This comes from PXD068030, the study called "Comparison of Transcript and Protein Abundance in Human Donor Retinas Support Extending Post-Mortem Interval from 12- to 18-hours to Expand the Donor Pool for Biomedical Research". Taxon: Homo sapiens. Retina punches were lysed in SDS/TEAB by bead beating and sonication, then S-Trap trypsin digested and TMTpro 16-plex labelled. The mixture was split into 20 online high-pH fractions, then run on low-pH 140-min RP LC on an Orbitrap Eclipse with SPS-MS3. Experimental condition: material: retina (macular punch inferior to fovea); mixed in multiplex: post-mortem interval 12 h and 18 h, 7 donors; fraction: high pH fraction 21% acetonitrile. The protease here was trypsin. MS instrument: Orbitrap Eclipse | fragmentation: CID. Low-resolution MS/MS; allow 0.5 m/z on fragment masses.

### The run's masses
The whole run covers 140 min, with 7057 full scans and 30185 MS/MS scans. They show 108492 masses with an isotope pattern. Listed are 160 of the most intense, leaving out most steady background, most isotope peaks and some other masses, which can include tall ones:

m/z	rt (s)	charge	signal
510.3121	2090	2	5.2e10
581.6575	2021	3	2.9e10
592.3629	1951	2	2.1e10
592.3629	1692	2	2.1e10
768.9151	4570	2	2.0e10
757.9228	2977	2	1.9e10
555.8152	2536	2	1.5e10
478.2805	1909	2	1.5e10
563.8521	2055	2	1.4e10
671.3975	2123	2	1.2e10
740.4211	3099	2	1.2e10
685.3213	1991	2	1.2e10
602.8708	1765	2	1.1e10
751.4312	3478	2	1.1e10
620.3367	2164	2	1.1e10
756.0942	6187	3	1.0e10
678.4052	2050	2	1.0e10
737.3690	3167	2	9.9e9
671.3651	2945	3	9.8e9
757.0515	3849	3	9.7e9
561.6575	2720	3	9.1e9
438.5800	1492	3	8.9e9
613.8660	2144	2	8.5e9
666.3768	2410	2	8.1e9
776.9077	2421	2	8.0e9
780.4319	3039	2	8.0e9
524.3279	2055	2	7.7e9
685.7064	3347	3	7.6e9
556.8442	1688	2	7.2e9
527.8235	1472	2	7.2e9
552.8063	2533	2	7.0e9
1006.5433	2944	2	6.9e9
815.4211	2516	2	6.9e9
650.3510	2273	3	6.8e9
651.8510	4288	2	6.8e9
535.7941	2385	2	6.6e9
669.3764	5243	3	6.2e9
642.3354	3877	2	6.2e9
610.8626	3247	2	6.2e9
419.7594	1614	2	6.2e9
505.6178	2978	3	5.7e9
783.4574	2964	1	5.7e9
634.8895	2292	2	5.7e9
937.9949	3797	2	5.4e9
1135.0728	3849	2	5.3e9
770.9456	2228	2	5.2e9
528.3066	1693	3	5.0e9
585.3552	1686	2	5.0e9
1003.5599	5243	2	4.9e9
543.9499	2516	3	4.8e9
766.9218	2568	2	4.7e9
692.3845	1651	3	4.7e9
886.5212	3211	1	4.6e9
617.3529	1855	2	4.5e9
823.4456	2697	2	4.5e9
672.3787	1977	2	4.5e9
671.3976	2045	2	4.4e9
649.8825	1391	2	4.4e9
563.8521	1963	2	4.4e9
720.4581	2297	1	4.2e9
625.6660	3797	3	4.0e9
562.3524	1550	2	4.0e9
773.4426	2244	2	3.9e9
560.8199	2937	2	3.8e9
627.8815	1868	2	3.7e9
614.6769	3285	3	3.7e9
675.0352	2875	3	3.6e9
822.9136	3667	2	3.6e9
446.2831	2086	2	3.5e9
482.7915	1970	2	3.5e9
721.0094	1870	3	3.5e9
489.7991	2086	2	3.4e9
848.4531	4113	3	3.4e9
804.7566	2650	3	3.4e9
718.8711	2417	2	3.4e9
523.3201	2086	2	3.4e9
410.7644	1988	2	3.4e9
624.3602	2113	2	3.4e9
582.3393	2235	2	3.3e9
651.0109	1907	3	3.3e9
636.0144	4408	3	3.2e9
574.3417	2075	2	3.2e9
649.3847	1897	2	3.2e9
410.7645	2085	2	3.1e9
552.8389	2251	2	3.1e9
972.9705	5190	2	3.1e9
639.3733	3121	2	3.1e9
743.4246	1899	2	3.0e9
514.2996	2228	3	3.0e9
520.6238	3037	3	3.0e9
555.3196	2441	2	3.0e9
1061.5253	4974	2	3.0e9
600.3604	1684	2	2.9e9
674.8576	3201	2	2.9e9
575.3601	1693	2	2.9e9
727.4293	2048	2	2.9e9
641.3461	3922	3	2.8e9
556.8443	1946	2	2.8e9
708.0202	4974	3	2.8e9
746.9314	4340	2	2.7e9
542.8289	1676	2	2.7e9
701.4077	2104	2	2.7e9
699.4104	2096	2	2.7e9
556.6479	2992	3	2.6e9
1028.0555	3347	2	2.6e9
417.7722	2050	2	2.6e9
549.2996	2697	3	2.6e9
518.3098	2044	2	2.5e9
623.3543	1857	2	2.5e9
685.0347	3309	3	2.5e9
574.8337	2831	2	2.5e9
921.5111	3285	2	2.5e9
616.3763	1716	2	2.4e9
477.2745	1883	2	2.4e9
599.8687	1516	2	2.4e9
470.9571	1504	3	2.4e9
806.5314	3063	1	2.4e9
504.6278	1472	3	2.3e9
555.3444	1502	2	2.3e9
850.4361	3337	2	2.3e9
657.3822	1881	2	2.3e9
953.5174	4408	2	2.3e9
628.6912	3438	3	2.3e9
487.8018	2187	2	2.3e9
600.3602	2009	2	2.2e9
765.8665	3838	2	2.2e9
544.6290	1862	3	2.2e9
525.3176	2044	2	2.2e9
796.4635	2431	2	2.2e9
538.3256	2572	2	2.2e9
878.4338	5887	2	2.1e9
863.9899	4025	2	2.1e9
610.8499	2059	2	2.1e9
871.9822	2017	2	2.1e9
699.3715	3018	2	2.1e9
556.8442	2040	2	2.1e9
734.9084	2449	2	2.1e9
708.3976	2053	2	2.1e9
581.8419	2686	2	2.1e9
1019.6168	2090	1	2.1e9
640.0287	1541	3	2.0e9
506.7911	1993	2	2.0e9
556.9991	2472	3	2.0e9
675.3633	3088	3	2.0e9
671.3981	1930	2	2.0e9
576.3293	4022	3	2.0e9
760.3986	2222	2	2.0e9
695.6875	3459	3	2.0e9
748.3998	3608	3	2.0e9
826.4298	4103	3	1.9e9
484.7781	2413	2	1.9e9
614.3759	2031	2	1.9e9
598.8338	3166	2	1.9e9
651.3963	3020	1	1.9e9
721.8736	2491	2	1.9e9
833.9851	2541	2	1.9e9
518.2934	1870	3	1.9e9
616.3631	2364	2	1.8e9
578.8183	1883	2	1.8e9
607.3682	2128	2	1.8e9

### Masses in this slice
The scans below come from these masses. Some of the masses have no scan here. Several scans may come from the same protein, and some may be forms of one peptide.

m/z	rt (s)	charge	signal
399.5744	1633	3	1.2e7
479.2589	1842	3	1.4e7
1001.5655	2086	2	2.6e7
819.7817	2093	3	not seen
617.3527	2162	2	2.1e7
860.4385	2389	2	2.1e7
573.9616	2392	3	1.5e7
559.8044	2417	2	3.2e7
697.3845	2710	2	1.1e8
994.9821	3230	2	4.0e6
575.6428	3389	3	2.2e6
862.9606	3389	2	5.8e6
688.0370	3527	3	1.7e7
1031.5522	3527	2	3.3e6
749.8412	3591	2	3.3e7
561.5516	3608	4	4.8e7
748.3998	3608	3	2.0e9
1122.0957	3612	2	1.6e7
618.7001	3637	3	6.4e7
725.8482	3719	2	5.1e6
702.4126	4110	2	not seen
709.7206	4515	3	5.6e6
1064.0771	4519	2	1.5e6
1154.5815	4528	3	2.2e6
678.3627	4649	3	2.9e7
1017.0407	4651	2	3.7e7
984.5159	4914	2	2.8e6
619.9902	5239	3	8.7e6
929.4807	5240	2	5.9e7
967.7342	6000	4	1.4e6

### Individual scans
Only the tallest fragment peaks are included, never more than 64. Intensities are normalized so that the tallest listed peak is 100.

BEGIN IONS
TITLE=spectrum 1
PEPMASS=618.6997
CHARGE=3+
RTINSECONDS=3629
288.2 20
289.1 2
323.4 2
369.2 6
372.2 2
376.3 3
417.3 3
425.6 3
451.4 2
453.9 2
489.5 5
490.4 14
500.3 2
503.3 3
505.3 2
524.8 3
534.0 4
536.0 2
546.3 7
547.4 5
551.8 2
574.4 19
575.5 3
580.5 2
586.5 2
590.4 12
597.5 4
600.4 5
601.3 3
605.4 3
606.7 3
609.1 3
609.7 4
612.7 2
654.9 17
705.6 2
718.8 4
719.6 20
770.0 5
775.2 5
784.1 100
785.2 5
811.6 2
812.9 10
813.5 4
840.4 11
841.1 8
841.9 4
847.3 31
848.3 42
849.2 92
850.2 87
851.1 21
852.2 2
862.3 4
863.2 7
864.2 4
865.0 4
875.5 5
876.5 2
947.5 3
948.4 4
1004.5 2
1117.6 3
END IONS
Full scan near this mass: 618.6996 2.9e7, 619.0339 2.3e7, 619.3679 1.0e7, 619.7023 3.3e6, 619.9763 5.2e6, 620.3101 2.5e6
Match: [TMTpro]-K[TMTpro]IESLEEEIR - almost certain, 99%
Source protein: Glial fibrillary acidic protein (GFAP, P14136)
Peak annotations:
288.2 y2
369.2 b1^2+
417.3 y3
490.4 b3^2+
546.3 y4
590.4 b5^2+
654.9 b6^2+
719.6 b7^2+
784.1 b8^2+
840.4 b9^2+
875.5 y7
876.5 y7 iso1
1004.5 y8
1117.6 y9

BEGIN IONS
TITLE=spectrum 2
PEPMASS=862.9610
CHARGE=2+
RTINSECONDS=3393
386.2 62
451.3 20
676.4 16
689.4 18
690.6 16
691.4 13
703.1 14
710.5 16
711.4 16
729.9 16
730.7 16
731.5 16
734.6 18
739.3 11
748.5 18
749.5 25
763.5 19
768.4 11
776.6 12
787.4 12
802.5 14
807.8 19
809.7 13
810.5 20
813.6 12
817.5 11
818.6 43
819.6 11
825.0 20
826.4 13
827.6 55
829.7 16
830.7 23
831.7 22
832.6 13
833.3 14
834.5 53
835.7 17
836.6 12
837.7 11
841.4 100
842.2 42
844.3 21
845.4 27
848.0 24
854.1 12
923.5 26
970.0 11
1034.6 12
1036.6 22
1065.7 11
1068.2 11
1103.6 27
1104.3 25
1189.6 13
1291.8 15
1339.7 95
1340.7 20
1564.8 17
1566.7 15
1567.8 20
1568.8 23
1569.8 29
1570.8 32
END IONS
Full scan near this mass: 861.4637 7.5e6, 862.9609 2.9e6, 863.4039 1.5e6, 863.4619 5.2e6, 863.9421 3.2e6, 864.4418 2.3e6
Match: [TMTpro]-ENYVLLSTDGPGR - almost certain, 98%
Source protein: 5-phosphohydroxy-L-lysine phospho-lyase (PHYKPL, Q8IUZ5)
Peak annotations:
386.2 y4
689.4 y7
711.4 b3
802.5 y8
810.5 b4
854.1 p-H2O^2+
923.5 b5
1036.6 b6
1291.8 y12
1339.7 b9
1340.7 b9 iso1

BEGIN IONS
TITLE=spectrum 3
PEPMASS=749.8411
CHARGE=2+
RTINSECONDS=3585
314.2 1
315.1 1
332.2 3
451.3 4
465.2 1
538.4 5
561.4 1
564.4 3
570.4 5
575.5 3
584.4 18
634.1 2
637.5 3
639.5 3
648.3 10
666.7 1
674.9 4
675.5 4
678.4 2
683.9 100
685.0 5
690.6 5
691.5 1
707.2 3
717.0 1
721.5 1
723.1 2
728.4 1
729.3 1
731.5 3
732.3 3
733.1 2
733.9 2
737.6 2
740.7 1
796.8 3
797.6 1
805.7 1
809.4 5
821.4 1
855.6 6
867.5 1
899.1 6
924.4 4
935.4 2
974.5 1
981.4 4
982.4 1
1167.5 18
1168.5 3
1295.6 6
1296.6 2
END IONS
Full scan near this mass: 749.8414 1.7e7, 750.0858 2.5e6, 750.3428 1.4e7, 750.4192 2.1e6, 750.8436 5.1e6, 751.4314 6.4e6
Match: [TMTpro]-C[Carbamidomethyl]VNMDGWQAN - almost certain, 99%
Source protein: S-adenosylhomocysteine hydrolase-like protein 1 (AHCYL1, O43865)
Peak annotations:
332.2 y3
564.4 b2
678.4 b3
809.4 b4
924.4 b5
981.4 b6
982.4 b6 iso1
1167.5 b7
1168.5 b7 iso1
1295.6 b8
1296.6 b8 iso1

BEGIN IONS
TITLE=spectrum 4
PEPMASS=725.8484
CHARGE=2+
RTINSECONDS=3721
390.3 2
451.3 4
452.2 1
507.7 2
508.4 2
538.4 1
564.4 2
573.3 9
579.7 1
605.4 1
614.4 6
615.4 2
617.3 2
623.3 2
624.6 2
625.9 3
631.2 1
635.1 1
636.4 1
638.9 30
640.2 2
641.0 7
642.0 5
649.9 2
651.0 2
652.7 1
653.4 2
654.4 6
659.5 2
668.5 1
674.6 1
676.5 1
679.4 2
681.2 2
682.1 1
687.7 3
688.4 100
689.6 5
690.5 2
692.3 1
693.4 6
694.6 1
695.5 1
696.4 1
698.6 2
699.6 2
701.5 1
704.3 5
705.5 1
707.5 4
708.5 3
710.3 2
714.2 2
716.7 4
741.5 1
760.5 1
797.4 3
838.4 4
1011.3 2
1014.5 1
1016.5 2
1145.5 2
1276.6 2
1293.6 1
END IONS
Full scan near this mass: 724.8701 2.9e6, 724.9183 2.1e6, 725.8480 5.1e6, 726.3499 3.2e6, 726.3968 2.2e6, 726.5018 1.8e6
Match: [TMTpro]-SYVSSGEMMVG - highly likely, 90%
Source protein: Glial fibrillary acidic protein (GFAP, P14136)
Peak annotations:
654.4 b3
797.4 y8

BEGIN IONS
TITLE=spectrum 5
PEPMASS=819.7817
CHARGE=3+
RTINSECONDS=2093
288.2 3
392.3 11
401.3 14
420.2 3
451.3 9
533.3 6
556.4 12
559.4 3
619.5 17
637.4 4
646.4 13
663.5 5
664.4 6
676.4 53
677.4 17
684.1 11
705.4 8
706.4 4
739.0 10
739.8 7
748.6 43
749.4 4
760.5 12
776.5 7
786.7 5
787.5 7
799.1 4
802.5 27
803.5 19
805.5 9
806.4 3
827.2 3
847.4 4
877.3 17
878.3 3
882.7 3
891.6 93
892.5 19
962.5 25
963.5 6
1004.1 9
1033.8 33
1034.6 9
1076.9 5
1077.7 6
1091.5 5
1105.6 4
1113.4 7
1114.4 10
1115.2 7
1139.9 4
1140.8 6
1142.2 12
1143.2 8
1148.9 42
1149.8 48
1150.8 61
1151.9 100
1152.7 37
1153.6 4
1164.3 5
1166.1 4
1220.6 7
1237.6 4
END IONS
Match: [TMTpro]-SPSEAADEEK[TMTpro]EPQK[TMTpro] - almost certain, 99%
Source protein: Isoform 2 of Ran-binding protein 3 (RANBP3, Q9H6Z4-2)
Peak annotations:
392.3 b1
451.3 y1
619.5 y5^2+
676.4 y3
677.4 y3 iso1
684.1 y6^2+
705.4 b4
706.4 b4 iso1
748.6 y7^2+
776.5 b5
787.5 y4-H2O
805.5 y4
806.4 y4 iso1
827.2 b10^2+
847.4 b6
877.3 y10^2+
891.6 b11^2+
962.5 b7
963.5 b7 iso1
1004.1 b13^2+
1033.8 y13^2+
1091.5 b8
1220.6 b9
1237.6 y5

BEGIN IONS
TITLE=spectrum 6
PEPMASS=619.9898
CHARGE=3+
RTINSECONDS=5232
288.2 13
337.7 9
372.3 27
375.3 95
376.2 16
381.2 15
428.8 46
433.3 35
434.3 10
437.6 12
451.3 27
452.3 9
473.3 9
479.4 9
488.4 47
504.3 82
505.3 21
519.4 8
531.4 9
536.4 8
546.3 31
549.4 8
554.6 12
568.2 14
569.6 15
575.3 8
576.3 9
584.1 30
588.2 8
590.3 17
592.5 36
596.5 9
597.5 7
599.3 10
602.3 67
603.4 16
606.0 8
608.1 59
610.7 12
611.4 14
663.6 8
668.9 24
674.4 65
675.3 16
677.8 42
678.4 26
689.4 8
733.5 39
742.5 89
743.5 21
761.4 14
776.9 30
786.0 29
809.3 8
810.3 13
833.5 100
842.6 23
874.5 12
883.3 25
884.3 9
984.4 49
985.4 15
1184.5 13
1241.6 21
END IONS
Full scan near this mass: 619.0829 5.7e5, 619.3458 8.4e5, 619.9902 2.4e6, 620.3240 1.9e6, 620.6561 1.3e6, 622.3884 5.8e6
Match: [TMTpro]-QLQSLTC[Trioxidation]DLESLR - highly likely, 85%
Source protein: Glial fibrillary acidic protein (GFAP, P14136)
Peak annotations:
288.2 y2
375.3 y3
376.2 y3 iso1
433.3 b1
434.3 b1 iso1
479.4 b6-H2O^2+
488.4 b6^2+
504.3 y4
505.3 y4 iso1
546.3 b2
549.4 y9^2+
592.5 y10^2+
668.9 b9-H2O^2+
674.4 b3
675.3 b3 iso1
677.8 b9^2+
733.5 b10-H2O^2+ or a4
742.5 b10^2+
761.4 b4
776.9 b11-H2O^2+
786.0 b11^2+
833.5 b12-H2O^2+
842.6 b12^2+
874.5 b5
883.3 y7
884.3 y7 iso1
984.4 y8
985.4 y8 iso1
1184.5 y10
1241.6 b8

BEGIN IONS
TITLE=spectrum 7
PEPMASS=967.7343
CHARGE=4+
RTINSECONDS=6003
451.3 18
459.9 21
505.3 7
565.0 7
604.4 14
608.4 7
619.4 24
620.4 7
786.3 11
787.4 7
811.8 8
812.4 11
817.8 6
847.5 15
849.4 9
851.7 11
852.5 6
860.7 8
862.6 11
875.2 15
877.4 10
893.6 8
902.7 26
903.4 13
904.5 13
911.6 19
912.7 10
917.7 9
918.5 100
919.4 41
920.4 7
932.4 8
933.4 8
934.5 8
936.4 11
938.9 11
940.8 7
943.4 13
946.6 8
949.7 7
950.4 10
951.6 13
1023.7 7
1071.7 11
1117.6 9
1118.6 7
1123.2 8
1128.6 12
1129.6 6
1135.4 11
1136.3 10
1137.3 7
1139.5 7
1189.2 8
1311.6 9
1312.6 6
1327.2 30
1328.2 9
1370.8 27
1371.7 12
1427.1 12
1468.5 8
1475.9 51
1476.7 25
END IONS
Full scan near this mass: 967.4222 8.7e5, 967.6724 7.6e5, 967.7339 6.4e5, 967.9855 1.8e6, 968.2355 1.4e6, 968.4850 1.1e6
Match: [TMTpro]-SLVQDAPLSDC[Carbamidomethyl]TETIEGLELTEQTFS[Phospho]PAK[TMTpro] - almost certain, 98%
Source protein: Isoform 4 of Alpha-adducin (ADD1, P35611-4)
Peak annotations:
451.3 y1
459.9 b6^2+
604.4 b3
619.4 y3
620.4 y3 iso1
786.3 y4
787.4 y4 iso1
817.8 y11^2+
847.5 b5
911.6 b14^2+
918.5 b6
919.4 b6 iso1
933.4 y5
936.4 y6-H3PO4
943.4 p-H3PO4^4+
1117.6 b18^2+
1128.6 b8
1129.6 b8 iso1
1139.5 y17^2+
1327.2 y20^2+
1370.8 y21^2+
1427.1 y22^2+
1475.9 y23^2+

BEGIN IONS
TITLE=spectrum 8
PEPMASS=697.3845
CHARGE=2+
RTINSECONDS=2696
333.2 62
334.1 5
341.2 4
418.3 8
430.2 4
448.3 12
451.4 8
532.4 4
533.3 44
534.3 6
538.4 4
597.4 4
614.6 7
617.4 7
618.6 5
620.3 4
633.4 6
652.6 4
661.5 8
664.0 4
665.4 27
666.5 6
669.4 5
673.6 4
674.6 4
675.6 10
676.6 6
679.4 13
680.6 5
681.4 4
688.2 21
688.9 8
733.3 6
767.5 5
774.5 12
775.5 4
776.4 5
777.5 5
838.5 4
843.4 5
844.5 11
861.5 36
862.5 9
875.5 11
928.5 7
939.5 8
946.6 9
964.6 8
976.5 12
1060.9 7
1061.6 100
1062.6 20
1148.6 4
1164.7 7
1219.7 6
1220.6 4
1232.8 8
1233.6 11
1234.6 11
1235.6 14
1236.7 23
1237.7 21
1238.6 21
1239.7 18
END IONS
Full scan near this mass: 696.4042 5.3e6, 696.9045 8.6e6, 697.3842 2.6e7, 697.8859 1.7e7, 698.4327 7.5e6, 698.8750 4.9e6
Match: [TMTpro]-LDQLTAN[Deamidated]SAR - almost certain, 99%
Source protein: Glial fibrillary acidic protein (GFAP, P14136)
Peak annotations:
333.2 y3
418.3 b1
430.2 y4-H2O
448.3 y4
533.3 b2
534.3 b2 iso1
620.3 y6
633.4 a3
661.5 b3
688.2 p-H2O^2+
774.5 b4
775.5 b4 iso1
843.4 y8-H2O
844.5 y8-NH3
861.5 y8
862.5 y8 iso1
875.5 b5
928.5 b6-H2O
946.6 b6
976.5 y9
1061.6 b7
1062.6 b7 iso1
1148.6 b8
1219.7 b9
1220.6 b9 iso1

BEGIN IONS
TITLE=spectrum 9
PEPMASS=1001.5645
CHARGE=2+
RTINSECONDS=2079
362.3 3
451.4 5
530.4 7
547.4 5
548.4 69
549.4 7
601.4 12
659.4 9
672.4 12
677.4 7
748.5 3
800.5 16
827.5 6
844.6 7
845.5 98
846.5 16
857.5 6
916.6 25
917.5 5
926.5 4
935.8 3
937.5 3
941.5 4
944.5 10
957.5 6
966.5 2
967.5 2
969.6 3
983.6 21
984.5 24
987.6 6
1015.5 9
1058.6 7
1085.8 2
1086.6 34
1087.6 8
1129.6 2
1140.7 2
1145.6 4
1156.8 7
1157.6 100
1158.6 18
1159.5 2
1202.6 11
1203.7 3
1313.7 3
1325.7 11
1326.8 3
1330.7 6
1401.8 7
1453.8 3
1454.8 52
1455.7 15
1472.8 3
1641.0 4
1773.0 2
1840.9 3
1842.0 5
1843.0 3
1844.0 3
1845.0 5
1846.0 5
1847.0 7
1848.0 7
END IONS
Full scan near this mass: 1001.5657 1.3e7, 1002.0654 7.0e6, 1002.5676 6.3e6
Match: [TMTpro]-GPAAAQGSAAAPAEPK[TMTpro] - almost certain, 99%
Source protein: Ubiquilin-2 (UBQLN2, Q9UHD9)
Peak annotations:
362.3 b1
451.4 y1
548.4 y2
549.4 y2 iso1
601.4 b4
659.4 y3-H2O
672.4 b5
677.4 y3
748.5 y4
800.5 b6
827.5 y5-H2O
845.5 y5
846.5 y5 iso1
857.5 b7
916.6 y6
917.5 y6 iso1
926.5 b8-H2O
944.5 b8
969.6 y7-H2O
987.6 y7
1015.5 b9
1086.6 b10
1087.6 b10 iso1
1129.6 a11
1140.7 b11-NH3
1145.6 y9
1157.6 b11
1158.6 b11 iso1
1202.6 y10
1203.7 y10 iso1
1313.7 y11-NH3
1325.7 b13
1326.8 b13 iso1
1330.7 y11
1401.8 y12
1454.8 b14
1472.8 y13
1641.0 y15

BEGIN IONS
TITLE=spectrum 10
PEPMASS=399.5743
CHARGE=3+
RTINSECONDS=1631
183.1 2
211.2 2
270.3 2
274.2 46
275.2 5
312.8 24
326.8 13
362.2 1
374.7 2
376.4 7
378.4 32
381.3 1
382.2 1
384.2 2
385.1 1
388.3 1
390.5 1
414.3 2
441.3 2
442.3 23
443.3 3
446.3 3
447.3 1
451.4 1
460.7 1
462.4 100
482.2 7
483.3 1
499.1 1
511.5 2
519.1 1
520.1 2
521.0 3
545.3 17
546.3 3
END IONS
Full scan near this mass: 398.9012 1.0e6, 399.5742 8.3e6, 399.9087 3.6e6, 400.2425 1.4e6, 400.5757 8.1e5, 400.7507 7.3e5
Match: [TMTpro]-HPIVGDVR - almost certain, 99%
Source protein: 5-phosphohydroxy-L-lysine phospho-lyase (PHYKPL, Q8IUZ5)
Peak annotations:
274.2 y2
326.8 b3^2+
376.4 b4^2+
378.4 y7^2+
442.3 b1
443.3 b1 iso1
446.3 y4
447.3 y4 iso1
462.4 b6^2+
545.3 y5
546.3 y5 iso1

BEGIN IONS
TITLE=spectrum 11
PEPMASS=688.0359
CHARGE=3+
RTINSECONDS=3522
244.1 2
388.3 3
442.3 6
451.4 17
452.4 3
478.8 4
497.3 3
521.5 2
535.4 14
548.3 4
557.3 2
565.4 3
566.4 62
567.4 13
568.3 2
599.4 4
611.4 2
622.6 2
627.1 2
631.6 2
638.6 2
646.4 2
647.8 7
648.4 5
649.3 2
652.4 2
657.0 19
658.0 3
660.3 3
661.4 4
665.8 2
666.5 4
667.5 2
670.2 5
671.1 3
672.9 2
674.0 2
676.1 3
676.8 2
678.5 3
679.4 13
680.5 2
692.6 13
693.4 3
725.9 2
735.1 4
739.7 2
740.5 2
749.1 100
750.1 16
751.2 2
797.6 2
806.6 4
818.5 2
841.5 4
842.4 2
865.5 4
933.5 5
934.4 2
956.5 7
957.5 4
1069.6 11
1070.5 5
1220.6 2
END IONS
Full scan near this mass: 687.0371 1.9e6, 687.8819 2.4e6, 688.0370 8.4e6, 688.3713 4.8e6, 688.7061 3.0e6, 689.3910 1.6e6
Match: [TMTpro]-TGSQYDIQDAIDK[TMTpro] - almost certain, 99%
Source protein: Desmoplakin (DSP, P15924)
Peak annotations:
451.4 y1
452.4 y1 iso1
478.8 b6^2+
497.3 y6^2+
535.4 b7^2+
548.3 y2-H2O
566.4 y2
567.4 y2 iso1
599.4 b8^2+
657.0 b9^2+
660.3 b4-H2O
678.5 b4
679.4 y3
680.5 y3 iso1
692.6 b10^2+
749.1 b11^2+
806.6 b12^2+
841.5 b5
842.4 b5 iso1
865.5 y5
956.5 b6
957.5 b6 iso1
1069.6 b7
1070.5 b7 iso1

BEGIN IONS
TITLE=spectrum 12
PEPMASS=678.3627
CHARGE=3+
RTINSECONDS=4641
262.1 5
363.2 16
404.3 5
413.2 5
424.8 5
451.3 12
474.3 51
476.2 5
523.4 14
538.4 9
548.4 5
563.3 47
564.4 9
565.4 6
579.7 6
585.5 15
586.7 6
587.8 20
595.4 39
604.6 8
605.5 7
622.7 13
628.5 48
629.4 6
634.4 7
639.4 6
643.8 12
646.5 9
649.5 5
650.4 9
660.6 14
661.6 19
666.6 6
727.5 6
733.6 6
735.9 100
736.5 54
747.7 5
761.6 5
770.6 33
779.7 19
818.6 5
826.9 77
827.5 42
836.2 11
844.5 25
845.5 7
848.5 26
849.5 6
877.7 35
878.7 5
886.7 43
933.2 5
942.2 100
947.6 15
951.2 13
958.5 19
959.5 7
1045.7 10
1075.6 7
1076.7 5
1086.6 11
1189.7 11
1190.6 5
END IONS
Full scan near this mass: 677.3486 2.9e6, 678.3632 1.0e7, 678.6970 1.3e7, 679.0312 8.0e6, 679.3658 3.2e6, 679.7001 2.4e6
Match: [TMTpro]-VELSDVQNPAISITEN - almost certain, 99%
Source protein: Very-long-chain (3R)-3-hydroxyacyl-CoA dehydratase 3 (HACD3, Q9P035)
Peak annotations:
262.1 y2
363.2 y3
404.3 b1
474.3 b6^2+
476.2 y4
538.4 b7^2+
563.3 y5
564.4 y5 iso1
595.4 b8^2+
628.5 b3-H2O
629.4 b3-H2O iso1
643.8 b9^2+
646.5 b3
733.6 b4
735.9 b11^2+
770.6 b12-H2O^2+
779.7 b12^2+
836.2 b13^2+
844.5 y8
845.5 y8 iso1
848.5 b5
849.5 b5 iso1
877.7 b14-H2O^2+
886.7 b14^2+
942.2 b15-H2O^2+
947.6 b6
951.2 b15^2+
958.5 y9
959.5 y9 iso1
1075.6 b7
1076.7 b7 iso1
1086.6 y10
1189.7 b8
1190.6 b8 iso1

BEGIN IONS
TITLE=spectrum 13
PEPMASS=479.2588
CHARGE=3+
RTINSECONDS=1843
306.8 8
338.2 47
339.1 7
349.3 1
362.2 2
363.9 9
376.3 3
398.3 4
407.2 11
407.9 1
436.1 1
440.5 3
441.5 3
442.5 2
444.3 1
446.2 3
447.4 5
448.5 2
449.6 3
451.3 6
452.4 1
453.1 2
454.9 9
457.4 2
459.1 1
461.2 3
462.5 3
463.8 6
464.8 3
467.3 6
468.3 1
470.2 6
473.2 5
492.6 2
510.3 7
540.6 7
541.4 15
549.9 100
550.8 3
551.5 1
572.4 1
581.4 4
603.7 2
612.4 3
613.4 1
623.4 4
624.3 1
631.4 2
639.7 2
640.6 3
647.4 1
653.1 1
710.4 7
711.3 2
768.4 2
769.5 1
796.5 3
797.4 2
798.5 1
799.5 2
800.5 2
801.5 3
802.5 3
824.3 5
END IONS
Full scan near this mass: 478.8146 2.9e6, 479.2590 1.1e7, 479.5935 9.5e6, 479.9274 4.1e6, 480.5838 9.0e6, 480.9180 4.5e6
Match: [TMTpro]-GIHNSIGDYR - almost certain, 99%
Source protein: Desmoplakin (DSP, P15924)
Peak annotations:
338.2 y2
362.2 b1
363.9 b4^2+
407.2 b5^2+
447.4 a2
453.1 y3
454.9 b6-H2O^2+
463.8 b6^2+
510.3 y4
549.9 b8^2+
612.4 b3
613.4 b3 iso1
623.4 y5
624.3 y5 iso1
631.4 b9^2+
710.4 y6
711.3 y6 iso1
824.3 y7

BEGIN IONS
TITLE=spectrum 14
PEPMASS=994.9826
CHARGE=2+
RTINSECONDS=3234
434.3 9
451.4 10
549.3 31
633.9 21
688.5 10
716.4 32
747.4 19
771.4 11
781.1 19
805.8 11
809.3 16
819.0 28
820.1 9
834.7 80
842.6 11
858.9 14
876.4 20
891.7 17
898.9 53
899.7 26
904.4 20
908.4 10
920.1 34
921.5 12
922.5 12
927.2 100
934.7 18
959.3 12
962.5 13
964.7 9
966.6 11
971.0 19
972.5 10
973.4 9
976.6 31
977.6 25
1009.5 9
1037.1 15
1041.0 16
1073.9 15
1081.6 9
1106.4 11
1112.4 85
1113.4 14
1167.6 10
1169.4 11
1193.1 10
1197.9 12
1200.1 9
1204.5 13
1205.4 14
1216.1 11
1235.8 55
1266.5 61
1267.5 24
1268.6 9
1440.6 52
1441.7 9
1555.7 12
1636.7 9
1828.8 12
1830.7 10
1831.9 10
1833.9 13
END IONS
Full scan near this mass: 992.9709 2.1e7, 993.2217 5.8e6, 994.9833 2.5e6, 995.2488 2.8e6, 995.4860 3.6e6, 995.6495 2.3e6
Match: unidentified

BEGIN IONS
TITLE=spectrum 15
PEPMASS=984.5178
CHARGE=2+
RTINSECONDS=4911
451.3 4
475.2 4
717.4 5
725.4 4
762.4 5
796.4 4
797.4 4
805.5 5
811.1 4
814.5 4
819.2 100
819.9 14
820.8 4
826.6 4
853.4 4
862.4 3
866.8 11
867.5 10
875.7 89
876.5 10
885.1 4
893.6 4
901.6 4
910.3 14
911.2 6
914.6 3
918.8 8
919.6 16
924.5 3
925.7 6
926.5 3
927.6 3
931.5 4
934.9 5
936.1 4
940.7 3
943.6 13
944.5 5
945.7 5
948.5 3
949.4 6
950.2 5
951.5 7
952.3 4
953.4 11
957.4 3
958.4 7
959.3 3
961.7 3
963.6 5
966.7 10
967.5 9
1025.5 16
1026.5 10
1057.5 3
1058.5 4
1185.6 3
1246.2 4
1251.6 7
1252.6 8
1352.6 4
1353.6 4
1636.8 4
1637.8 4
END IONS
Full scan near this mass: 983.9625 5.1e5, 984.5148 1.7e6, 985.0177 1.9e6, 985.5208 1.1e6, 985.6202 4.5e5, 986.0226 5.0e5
Match: [TMTpro]-AVTGYNDPETGNIISL - highly likely, 90%
Source protein: Desmoplakin (DSP, P15924)
Peak annotations:
475.2 b2
717.4 y7
796.4 b5
893.6 b6-NH3
910.3 b6
911.2 b6 iso1
943.6 y9
944.5 y9 iso1
1025.5 b7
1026.5 b7 iso1
1058.5 y10
1251.6 b9
1352.6 b10
1353.6 b10 iso1
1636.8 b13
1637.8 b13 iso1

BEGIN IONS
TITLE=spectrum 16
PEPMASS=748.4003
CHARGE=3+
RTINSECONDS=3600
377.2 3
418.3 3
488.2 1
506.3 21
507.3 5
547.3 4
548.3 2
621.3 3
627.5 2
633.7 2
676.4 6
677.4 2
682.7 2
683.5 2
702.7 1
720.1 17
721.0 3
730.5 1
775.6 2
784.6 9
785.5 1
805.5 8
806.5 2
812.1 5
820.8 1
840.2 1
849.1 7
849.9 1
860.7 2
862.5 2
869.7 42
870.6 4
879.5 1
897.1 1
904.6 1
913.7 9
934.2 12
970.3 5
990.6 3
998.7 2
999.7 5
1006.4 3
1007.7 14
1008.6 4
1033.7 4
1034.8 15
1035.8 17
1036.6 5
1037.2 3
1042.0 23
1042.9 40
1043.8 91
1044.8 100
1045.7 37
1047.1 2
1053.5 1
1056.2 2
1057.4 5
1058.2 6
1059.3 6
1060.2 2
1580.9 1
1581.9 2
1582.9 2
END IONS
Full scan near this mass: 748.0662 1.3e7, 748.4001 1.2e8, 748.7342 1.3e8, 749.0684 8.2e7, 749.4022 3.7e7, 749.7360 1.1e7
Match: [TMTpro]-LEEEGQSLK[TMTpro]DEMAR - almost certain, 99%
Source protein: Glial fibrillary acidic protein (GFAP, P14136)
Peak annotations:
377.2 y3
418.3 b1
506.3 y4
507.3 y4 iso1
547.3 b2
548.3 b2 iso1
621.3 y5
627.5 y8^2+
676.4 b3
677.4 b3 iso1
720.1 y10^2+
784.6 y11^2+
805.5 b4
806.5 b4 iso1
812.1 b9^2+
849.1 y12^2+
869.7 b10^2+
913.7 y13^2+
934.2 b11^2+
999.7 b12^2+
1034.8 b13^2+

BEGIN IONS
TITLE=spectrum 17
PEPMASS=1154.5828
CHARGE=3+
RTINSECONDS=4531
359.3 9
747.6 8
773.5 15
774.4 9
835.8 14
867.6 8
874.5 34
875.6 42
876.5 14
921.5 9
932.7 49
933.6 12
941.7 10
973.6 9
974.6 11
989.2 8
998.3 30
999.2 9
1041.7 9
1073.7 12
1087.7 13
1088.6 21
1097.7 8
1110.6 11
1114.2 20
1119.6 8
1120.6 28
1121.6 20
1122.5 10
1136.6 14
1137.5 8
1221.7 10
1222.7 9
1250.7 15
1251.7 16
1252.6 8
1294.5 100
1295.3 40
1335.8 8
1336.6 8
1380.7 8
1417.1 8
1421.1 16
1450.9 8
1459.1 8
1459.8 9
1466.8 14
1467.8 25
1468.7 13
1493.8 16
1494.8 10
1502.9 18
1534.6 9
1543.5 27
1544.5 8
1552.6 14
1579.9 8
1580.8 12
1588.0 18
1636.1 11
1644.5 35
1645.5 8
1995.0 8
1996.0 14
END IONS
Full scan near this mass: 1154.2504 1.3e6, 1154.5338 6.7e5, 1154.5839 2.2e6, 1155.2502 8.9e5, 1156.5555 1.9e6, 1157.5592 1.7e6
Match: [TMTpro]-QTAEESGITNSASSTLLSEYN[Deamidated]VTNNSVALR - less likely, 25%; alternatively [TMTpro]-QTAEESGITNSASSTLLSEYNVTNN[Deamidated]SVALR - less likely, 20%; alternatively [TMTpro]-Q[Deamidated]TAEESGITNSASSTLLSEYNVTNNSVALR - less likely, 10%; alternatively [TMTpro]-QTAEESGITNSASSTLLSEYNVTN[Deamidated]NSVALR - less likely, 10%
Source protein: Cell division cycle 5-like protein (CDC5L, Q99459), if the peptide is right
Peak annotations under the best match:
359.3 y3
747.6 b12^2+
773.5 y7
774.4 y7 iso1
874.5 y8
932.7 b16-H2O^2+ or y17-H2O^2+
941.7 y17^2+ or b16^2+
973.6 y9
989.2 b17-H2O^2+
998.3 b17^2+
1041.7 b18^2+
1088.6 y10
1120.6 b8
1121.6 b8 iso1
1221.7 b9
1222.7 b9 iso1
1251.7 y11
1252.6 y11 iso1
1294.5 b22^2+
1335.8 b10
1380.7 y12
1459.1 b25^2+
1467.8 y13
1468.7 y13 iso1
1493.8 b12
1494.8 b12 iso1
1502.9 b26^2+
1543.5 b27-H2O^2+
1552.6 b27^2+
1580.8 y14 or b13
1588.0 b28^2+
1644.5 b29^2+
1995.0 b17

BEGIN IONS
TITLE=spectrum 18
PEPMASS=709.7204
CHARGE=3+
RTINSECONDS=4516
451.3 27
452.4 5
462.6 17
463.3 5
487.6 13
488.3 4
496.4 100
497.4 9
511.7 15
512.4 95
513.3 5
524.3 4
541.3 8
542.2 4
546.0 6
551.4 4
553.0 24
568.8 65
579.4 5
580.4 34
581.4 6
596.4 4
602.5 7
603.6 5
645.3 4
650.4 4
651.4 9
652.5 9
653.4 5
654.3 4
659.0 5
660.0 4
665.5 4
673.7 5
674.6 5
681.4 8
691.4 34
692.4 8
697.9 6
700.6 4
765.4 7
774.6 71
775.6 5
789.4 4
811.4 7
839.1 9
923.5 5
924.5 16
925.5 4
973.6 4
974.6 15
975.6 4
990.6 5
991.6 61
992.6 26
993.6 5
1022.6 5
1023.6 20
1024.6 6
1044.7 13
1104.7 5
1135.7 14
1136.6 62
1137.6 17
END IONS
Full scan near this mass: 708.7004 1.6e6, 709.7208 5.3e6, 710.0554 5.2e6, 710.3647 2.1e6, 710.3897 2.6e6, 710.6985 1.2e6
Match: [TMTpro]-N[Deamidated]DFEIVLPENAEK[TMTpro] - highly likely, 85%
Source protein: Cell division cycle 5-like protein (CDC5L, Q99459)
Peak annotations:
451.3 y1
452.4 y1 iso1
496.4 y6^2+
512.4 b6^2+
553.0 y7^2+
568.8 b7^2+
580.4 y2
581.4 y2 iso1
602.5 y8^2+
651.4 y3
659.0 y9^2+
765.4 y4
774.6 b11^2+
811.4 b4
839.1 b12^2+
924.5 b5
925.5 b5 iso1
973.6 y6-H2O
974.6 y6-NH3
975.6 y6-NH3 iso1
991.6 y6
992.6 y6 iso1
1023.6 b6
1024.6 b6 iso1
1104.7 y7
1136.6 b7
1137.6 b7 iso1

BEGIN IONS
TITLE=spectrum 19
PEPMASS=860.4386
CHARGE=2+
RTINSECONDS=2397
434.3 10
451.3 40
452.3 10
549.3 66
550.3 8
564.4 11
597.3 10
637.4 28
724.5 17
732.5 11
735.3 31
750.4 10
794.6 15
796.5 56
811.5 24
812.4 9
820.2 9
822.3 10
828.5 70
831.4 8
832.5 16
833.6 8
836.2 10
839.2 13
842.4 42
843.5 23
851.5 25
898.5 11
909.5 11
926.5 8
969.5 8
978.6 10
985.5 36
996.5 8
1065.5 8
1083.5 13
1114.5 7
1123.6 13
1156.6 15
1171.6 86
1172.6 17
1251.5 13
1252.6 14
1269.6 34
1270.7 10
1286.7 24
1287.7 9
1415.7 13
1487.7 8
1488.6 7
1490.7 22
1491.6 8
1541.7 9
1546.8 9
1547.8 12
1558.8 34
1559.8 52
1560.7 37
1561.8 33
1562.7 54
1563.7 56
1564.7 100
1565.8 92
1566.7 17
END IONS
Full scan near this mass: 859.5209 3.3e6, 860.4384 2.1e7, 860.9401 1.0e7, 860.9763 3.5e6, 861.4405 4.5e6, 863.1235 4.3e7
Match: [TMTpro]-EN[Deamidated]GESSSSWK[TMTpro] - almost certain, 99%
Source protein: Calcium/calmodulin-dependent protein kinase type 1D (CAMK1D, Q8IU85)
Peak annotations:
434.3 b1
451.3 y1
452.3 y1 iso1
549.3 b2
550.3 b2 iso1
637.4 y2
724.5 y3
735.3 b4
811.5 y4
812.4 y4 iso1
822.3 b5
851.5 p-H2O^2+
898.5 y5
909.5 b6
985.5 y6
996.5 b7
1065.5 b8-H2O
1083.5 b8
1114.5 y7
1171.6 y8
1172.6 y8 iso1
1251.5 b9-H2O
1252.6 b9-NH3
1269.6 b9
1270.7 b9 iso1
1286.7 y9
1287.7 y9 iso1

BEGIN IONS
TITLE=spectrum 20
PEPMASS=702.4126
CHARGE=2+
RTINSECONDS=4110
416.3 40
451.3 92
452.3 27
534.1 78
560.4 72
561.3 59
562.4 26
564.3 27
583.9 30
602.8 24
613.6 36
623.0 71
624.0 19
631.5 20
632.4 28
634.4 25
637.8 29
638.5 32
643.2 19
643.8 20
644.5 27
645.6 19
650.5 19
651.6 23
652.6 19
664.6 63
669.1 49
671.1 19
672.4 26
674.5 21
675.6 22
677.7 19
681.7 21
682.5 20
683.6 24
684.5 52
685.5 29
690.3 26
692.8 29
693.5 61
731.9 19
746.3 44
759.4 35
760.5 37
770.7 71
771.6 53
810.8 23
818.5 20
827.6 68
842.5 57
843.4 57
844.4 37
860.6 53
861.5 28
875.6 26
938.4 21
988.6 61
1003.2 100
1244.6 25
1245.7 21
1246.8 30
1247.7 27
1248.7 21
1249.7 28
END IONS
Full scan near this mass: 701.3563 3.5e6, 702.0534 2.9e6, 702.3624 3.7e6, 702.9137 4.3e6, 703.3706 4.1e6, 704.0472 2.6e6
Match: none found

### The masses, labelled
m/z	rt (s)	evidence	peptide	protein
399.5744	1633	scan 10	[TMTpro]-HPIVGDVR	PHYKPL
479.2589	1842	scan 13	[TMTpro]-GIHNSIGDYR	DSP
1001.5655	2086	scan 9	[TMTpro]-GPAAAQGSAAAPAEPK[TMTpro]	UBQLN2
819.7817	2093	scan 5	[TMTpro]-SPSEAADEEK[TMTpro]EPQK[TMTpro]	RANBP3
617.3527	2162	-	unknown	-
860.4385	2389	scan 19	[TMTpro]-EN[Deamidated]GESSSSWK[TMTpro]	CAMK1D
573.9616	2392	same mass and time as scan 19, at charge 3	[TMTpro]-EN[Deamidated]GESSSSWK[TMTpro]	CAMK1D
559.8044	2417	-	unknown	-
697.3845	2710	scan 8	[TMTpro]-LDQLTAN[Deamidated]SAR	GFAP
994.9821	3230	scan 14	unknown	-
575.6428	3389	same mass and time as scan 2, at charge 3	[TMTpro]-ENYVLLSTDGPGR	PHYKPL
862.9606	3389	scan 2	[TMTpro]-ENYVLLSTDGPGR	PHYKPL
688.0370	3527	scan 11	[TMTpro]-TGSQYDIQDAIDK[TMTpro]	DSP
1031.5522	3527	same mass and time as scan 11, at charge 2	[TMTpro]-TGSQYDIQDAIDK[TMTpro]	DSP
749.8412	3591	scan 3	[TMTpro]-C[Carbamidomethyl]VNMDGWQAN	AHCYL1
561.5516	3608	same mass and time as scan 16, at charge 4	[TMTpro]-LEEEGQSLK[TMTpro]DEMAR	GFAP
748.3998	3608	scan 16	[TMTpro]-LEEEGQSLK[TMTpro]DEMAR	GFAP
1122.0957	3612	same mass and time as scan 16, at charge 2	[TMTpro]-LEEEGQSLK[TMTpro]DEMAR	GFAP
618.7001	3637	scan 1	[TMTpro]-K[TMTpro]IESLEEEIR	GFAP
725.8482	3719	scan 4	[TMTpro]-SYVSSGEMMVG	GFAP
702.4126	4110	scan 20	unknown	-
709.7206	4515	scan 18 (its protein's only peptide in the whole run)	[TMTpro]-N[Deamidated]DFEIVLPENAEK[TMTpro]	CDC5L (rests on one peptide)
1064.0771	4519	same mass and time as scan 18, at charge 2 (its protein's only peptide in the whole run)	[TMTpro]-N[Deamidated]DFEIVLPENAEK[TMTpro]	CDC5L (rests on one peptide)
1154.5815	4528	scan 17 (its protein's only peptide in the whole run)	[TMTpro]-QTAEESGITNSASSTLLSEYN[Deamidated]VTNNSVALR (only a guess)	CDC5L, if the peptide is right (rests on one peptide)
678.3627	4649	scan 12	[TMTpro]-VELSDVQNPAISITEN	HACD3
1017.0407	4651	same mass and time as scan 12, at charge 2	[TMTpro]-VELSDVQNPAISITEN	HACD3
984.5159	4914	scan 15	[TMTpro]-AVTGYNDPETGNIISL	DSP
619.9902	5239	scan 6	[TMTpro]-QLQSLTC[Trioxidation]DLESLR	GFAP
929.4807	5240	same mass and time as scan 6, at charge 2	[TMTpro]-QLQSLTC[Trioxidation]DLESLR	GFAP
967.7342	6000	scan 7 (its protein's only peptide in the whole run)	[TMTpro]-SLVQDAPLSDC[Carbamidomethyl]TETIEGLELTEQTFS[Phospho]PAK[TMTpro]	ADD1 (rests on one peptide)

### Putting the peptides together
- Scans 1, 4, 6, 8 and 16: 5 peptides of Glial fibrillary acidic protein (GFAP, P14136). These scans cover residues 13-23, 127-136, 189-198, 288-300 and 331-344 of its 432 residues.
- Scans 2 and 10: 2 peptides of 5-phosphohydroxy-L-lysine phospho-lyase (PHYKPL, Q8IUZ5). These scans cover residues 354-361 and 394-406 of its 450 residues.
- Scans 11, 13 and 15: 3 peptides of Desmoplakin (DSP, P15924). These scans cover residues 223-232, 2335-2350 and 2524-2536 of its 2871 residues.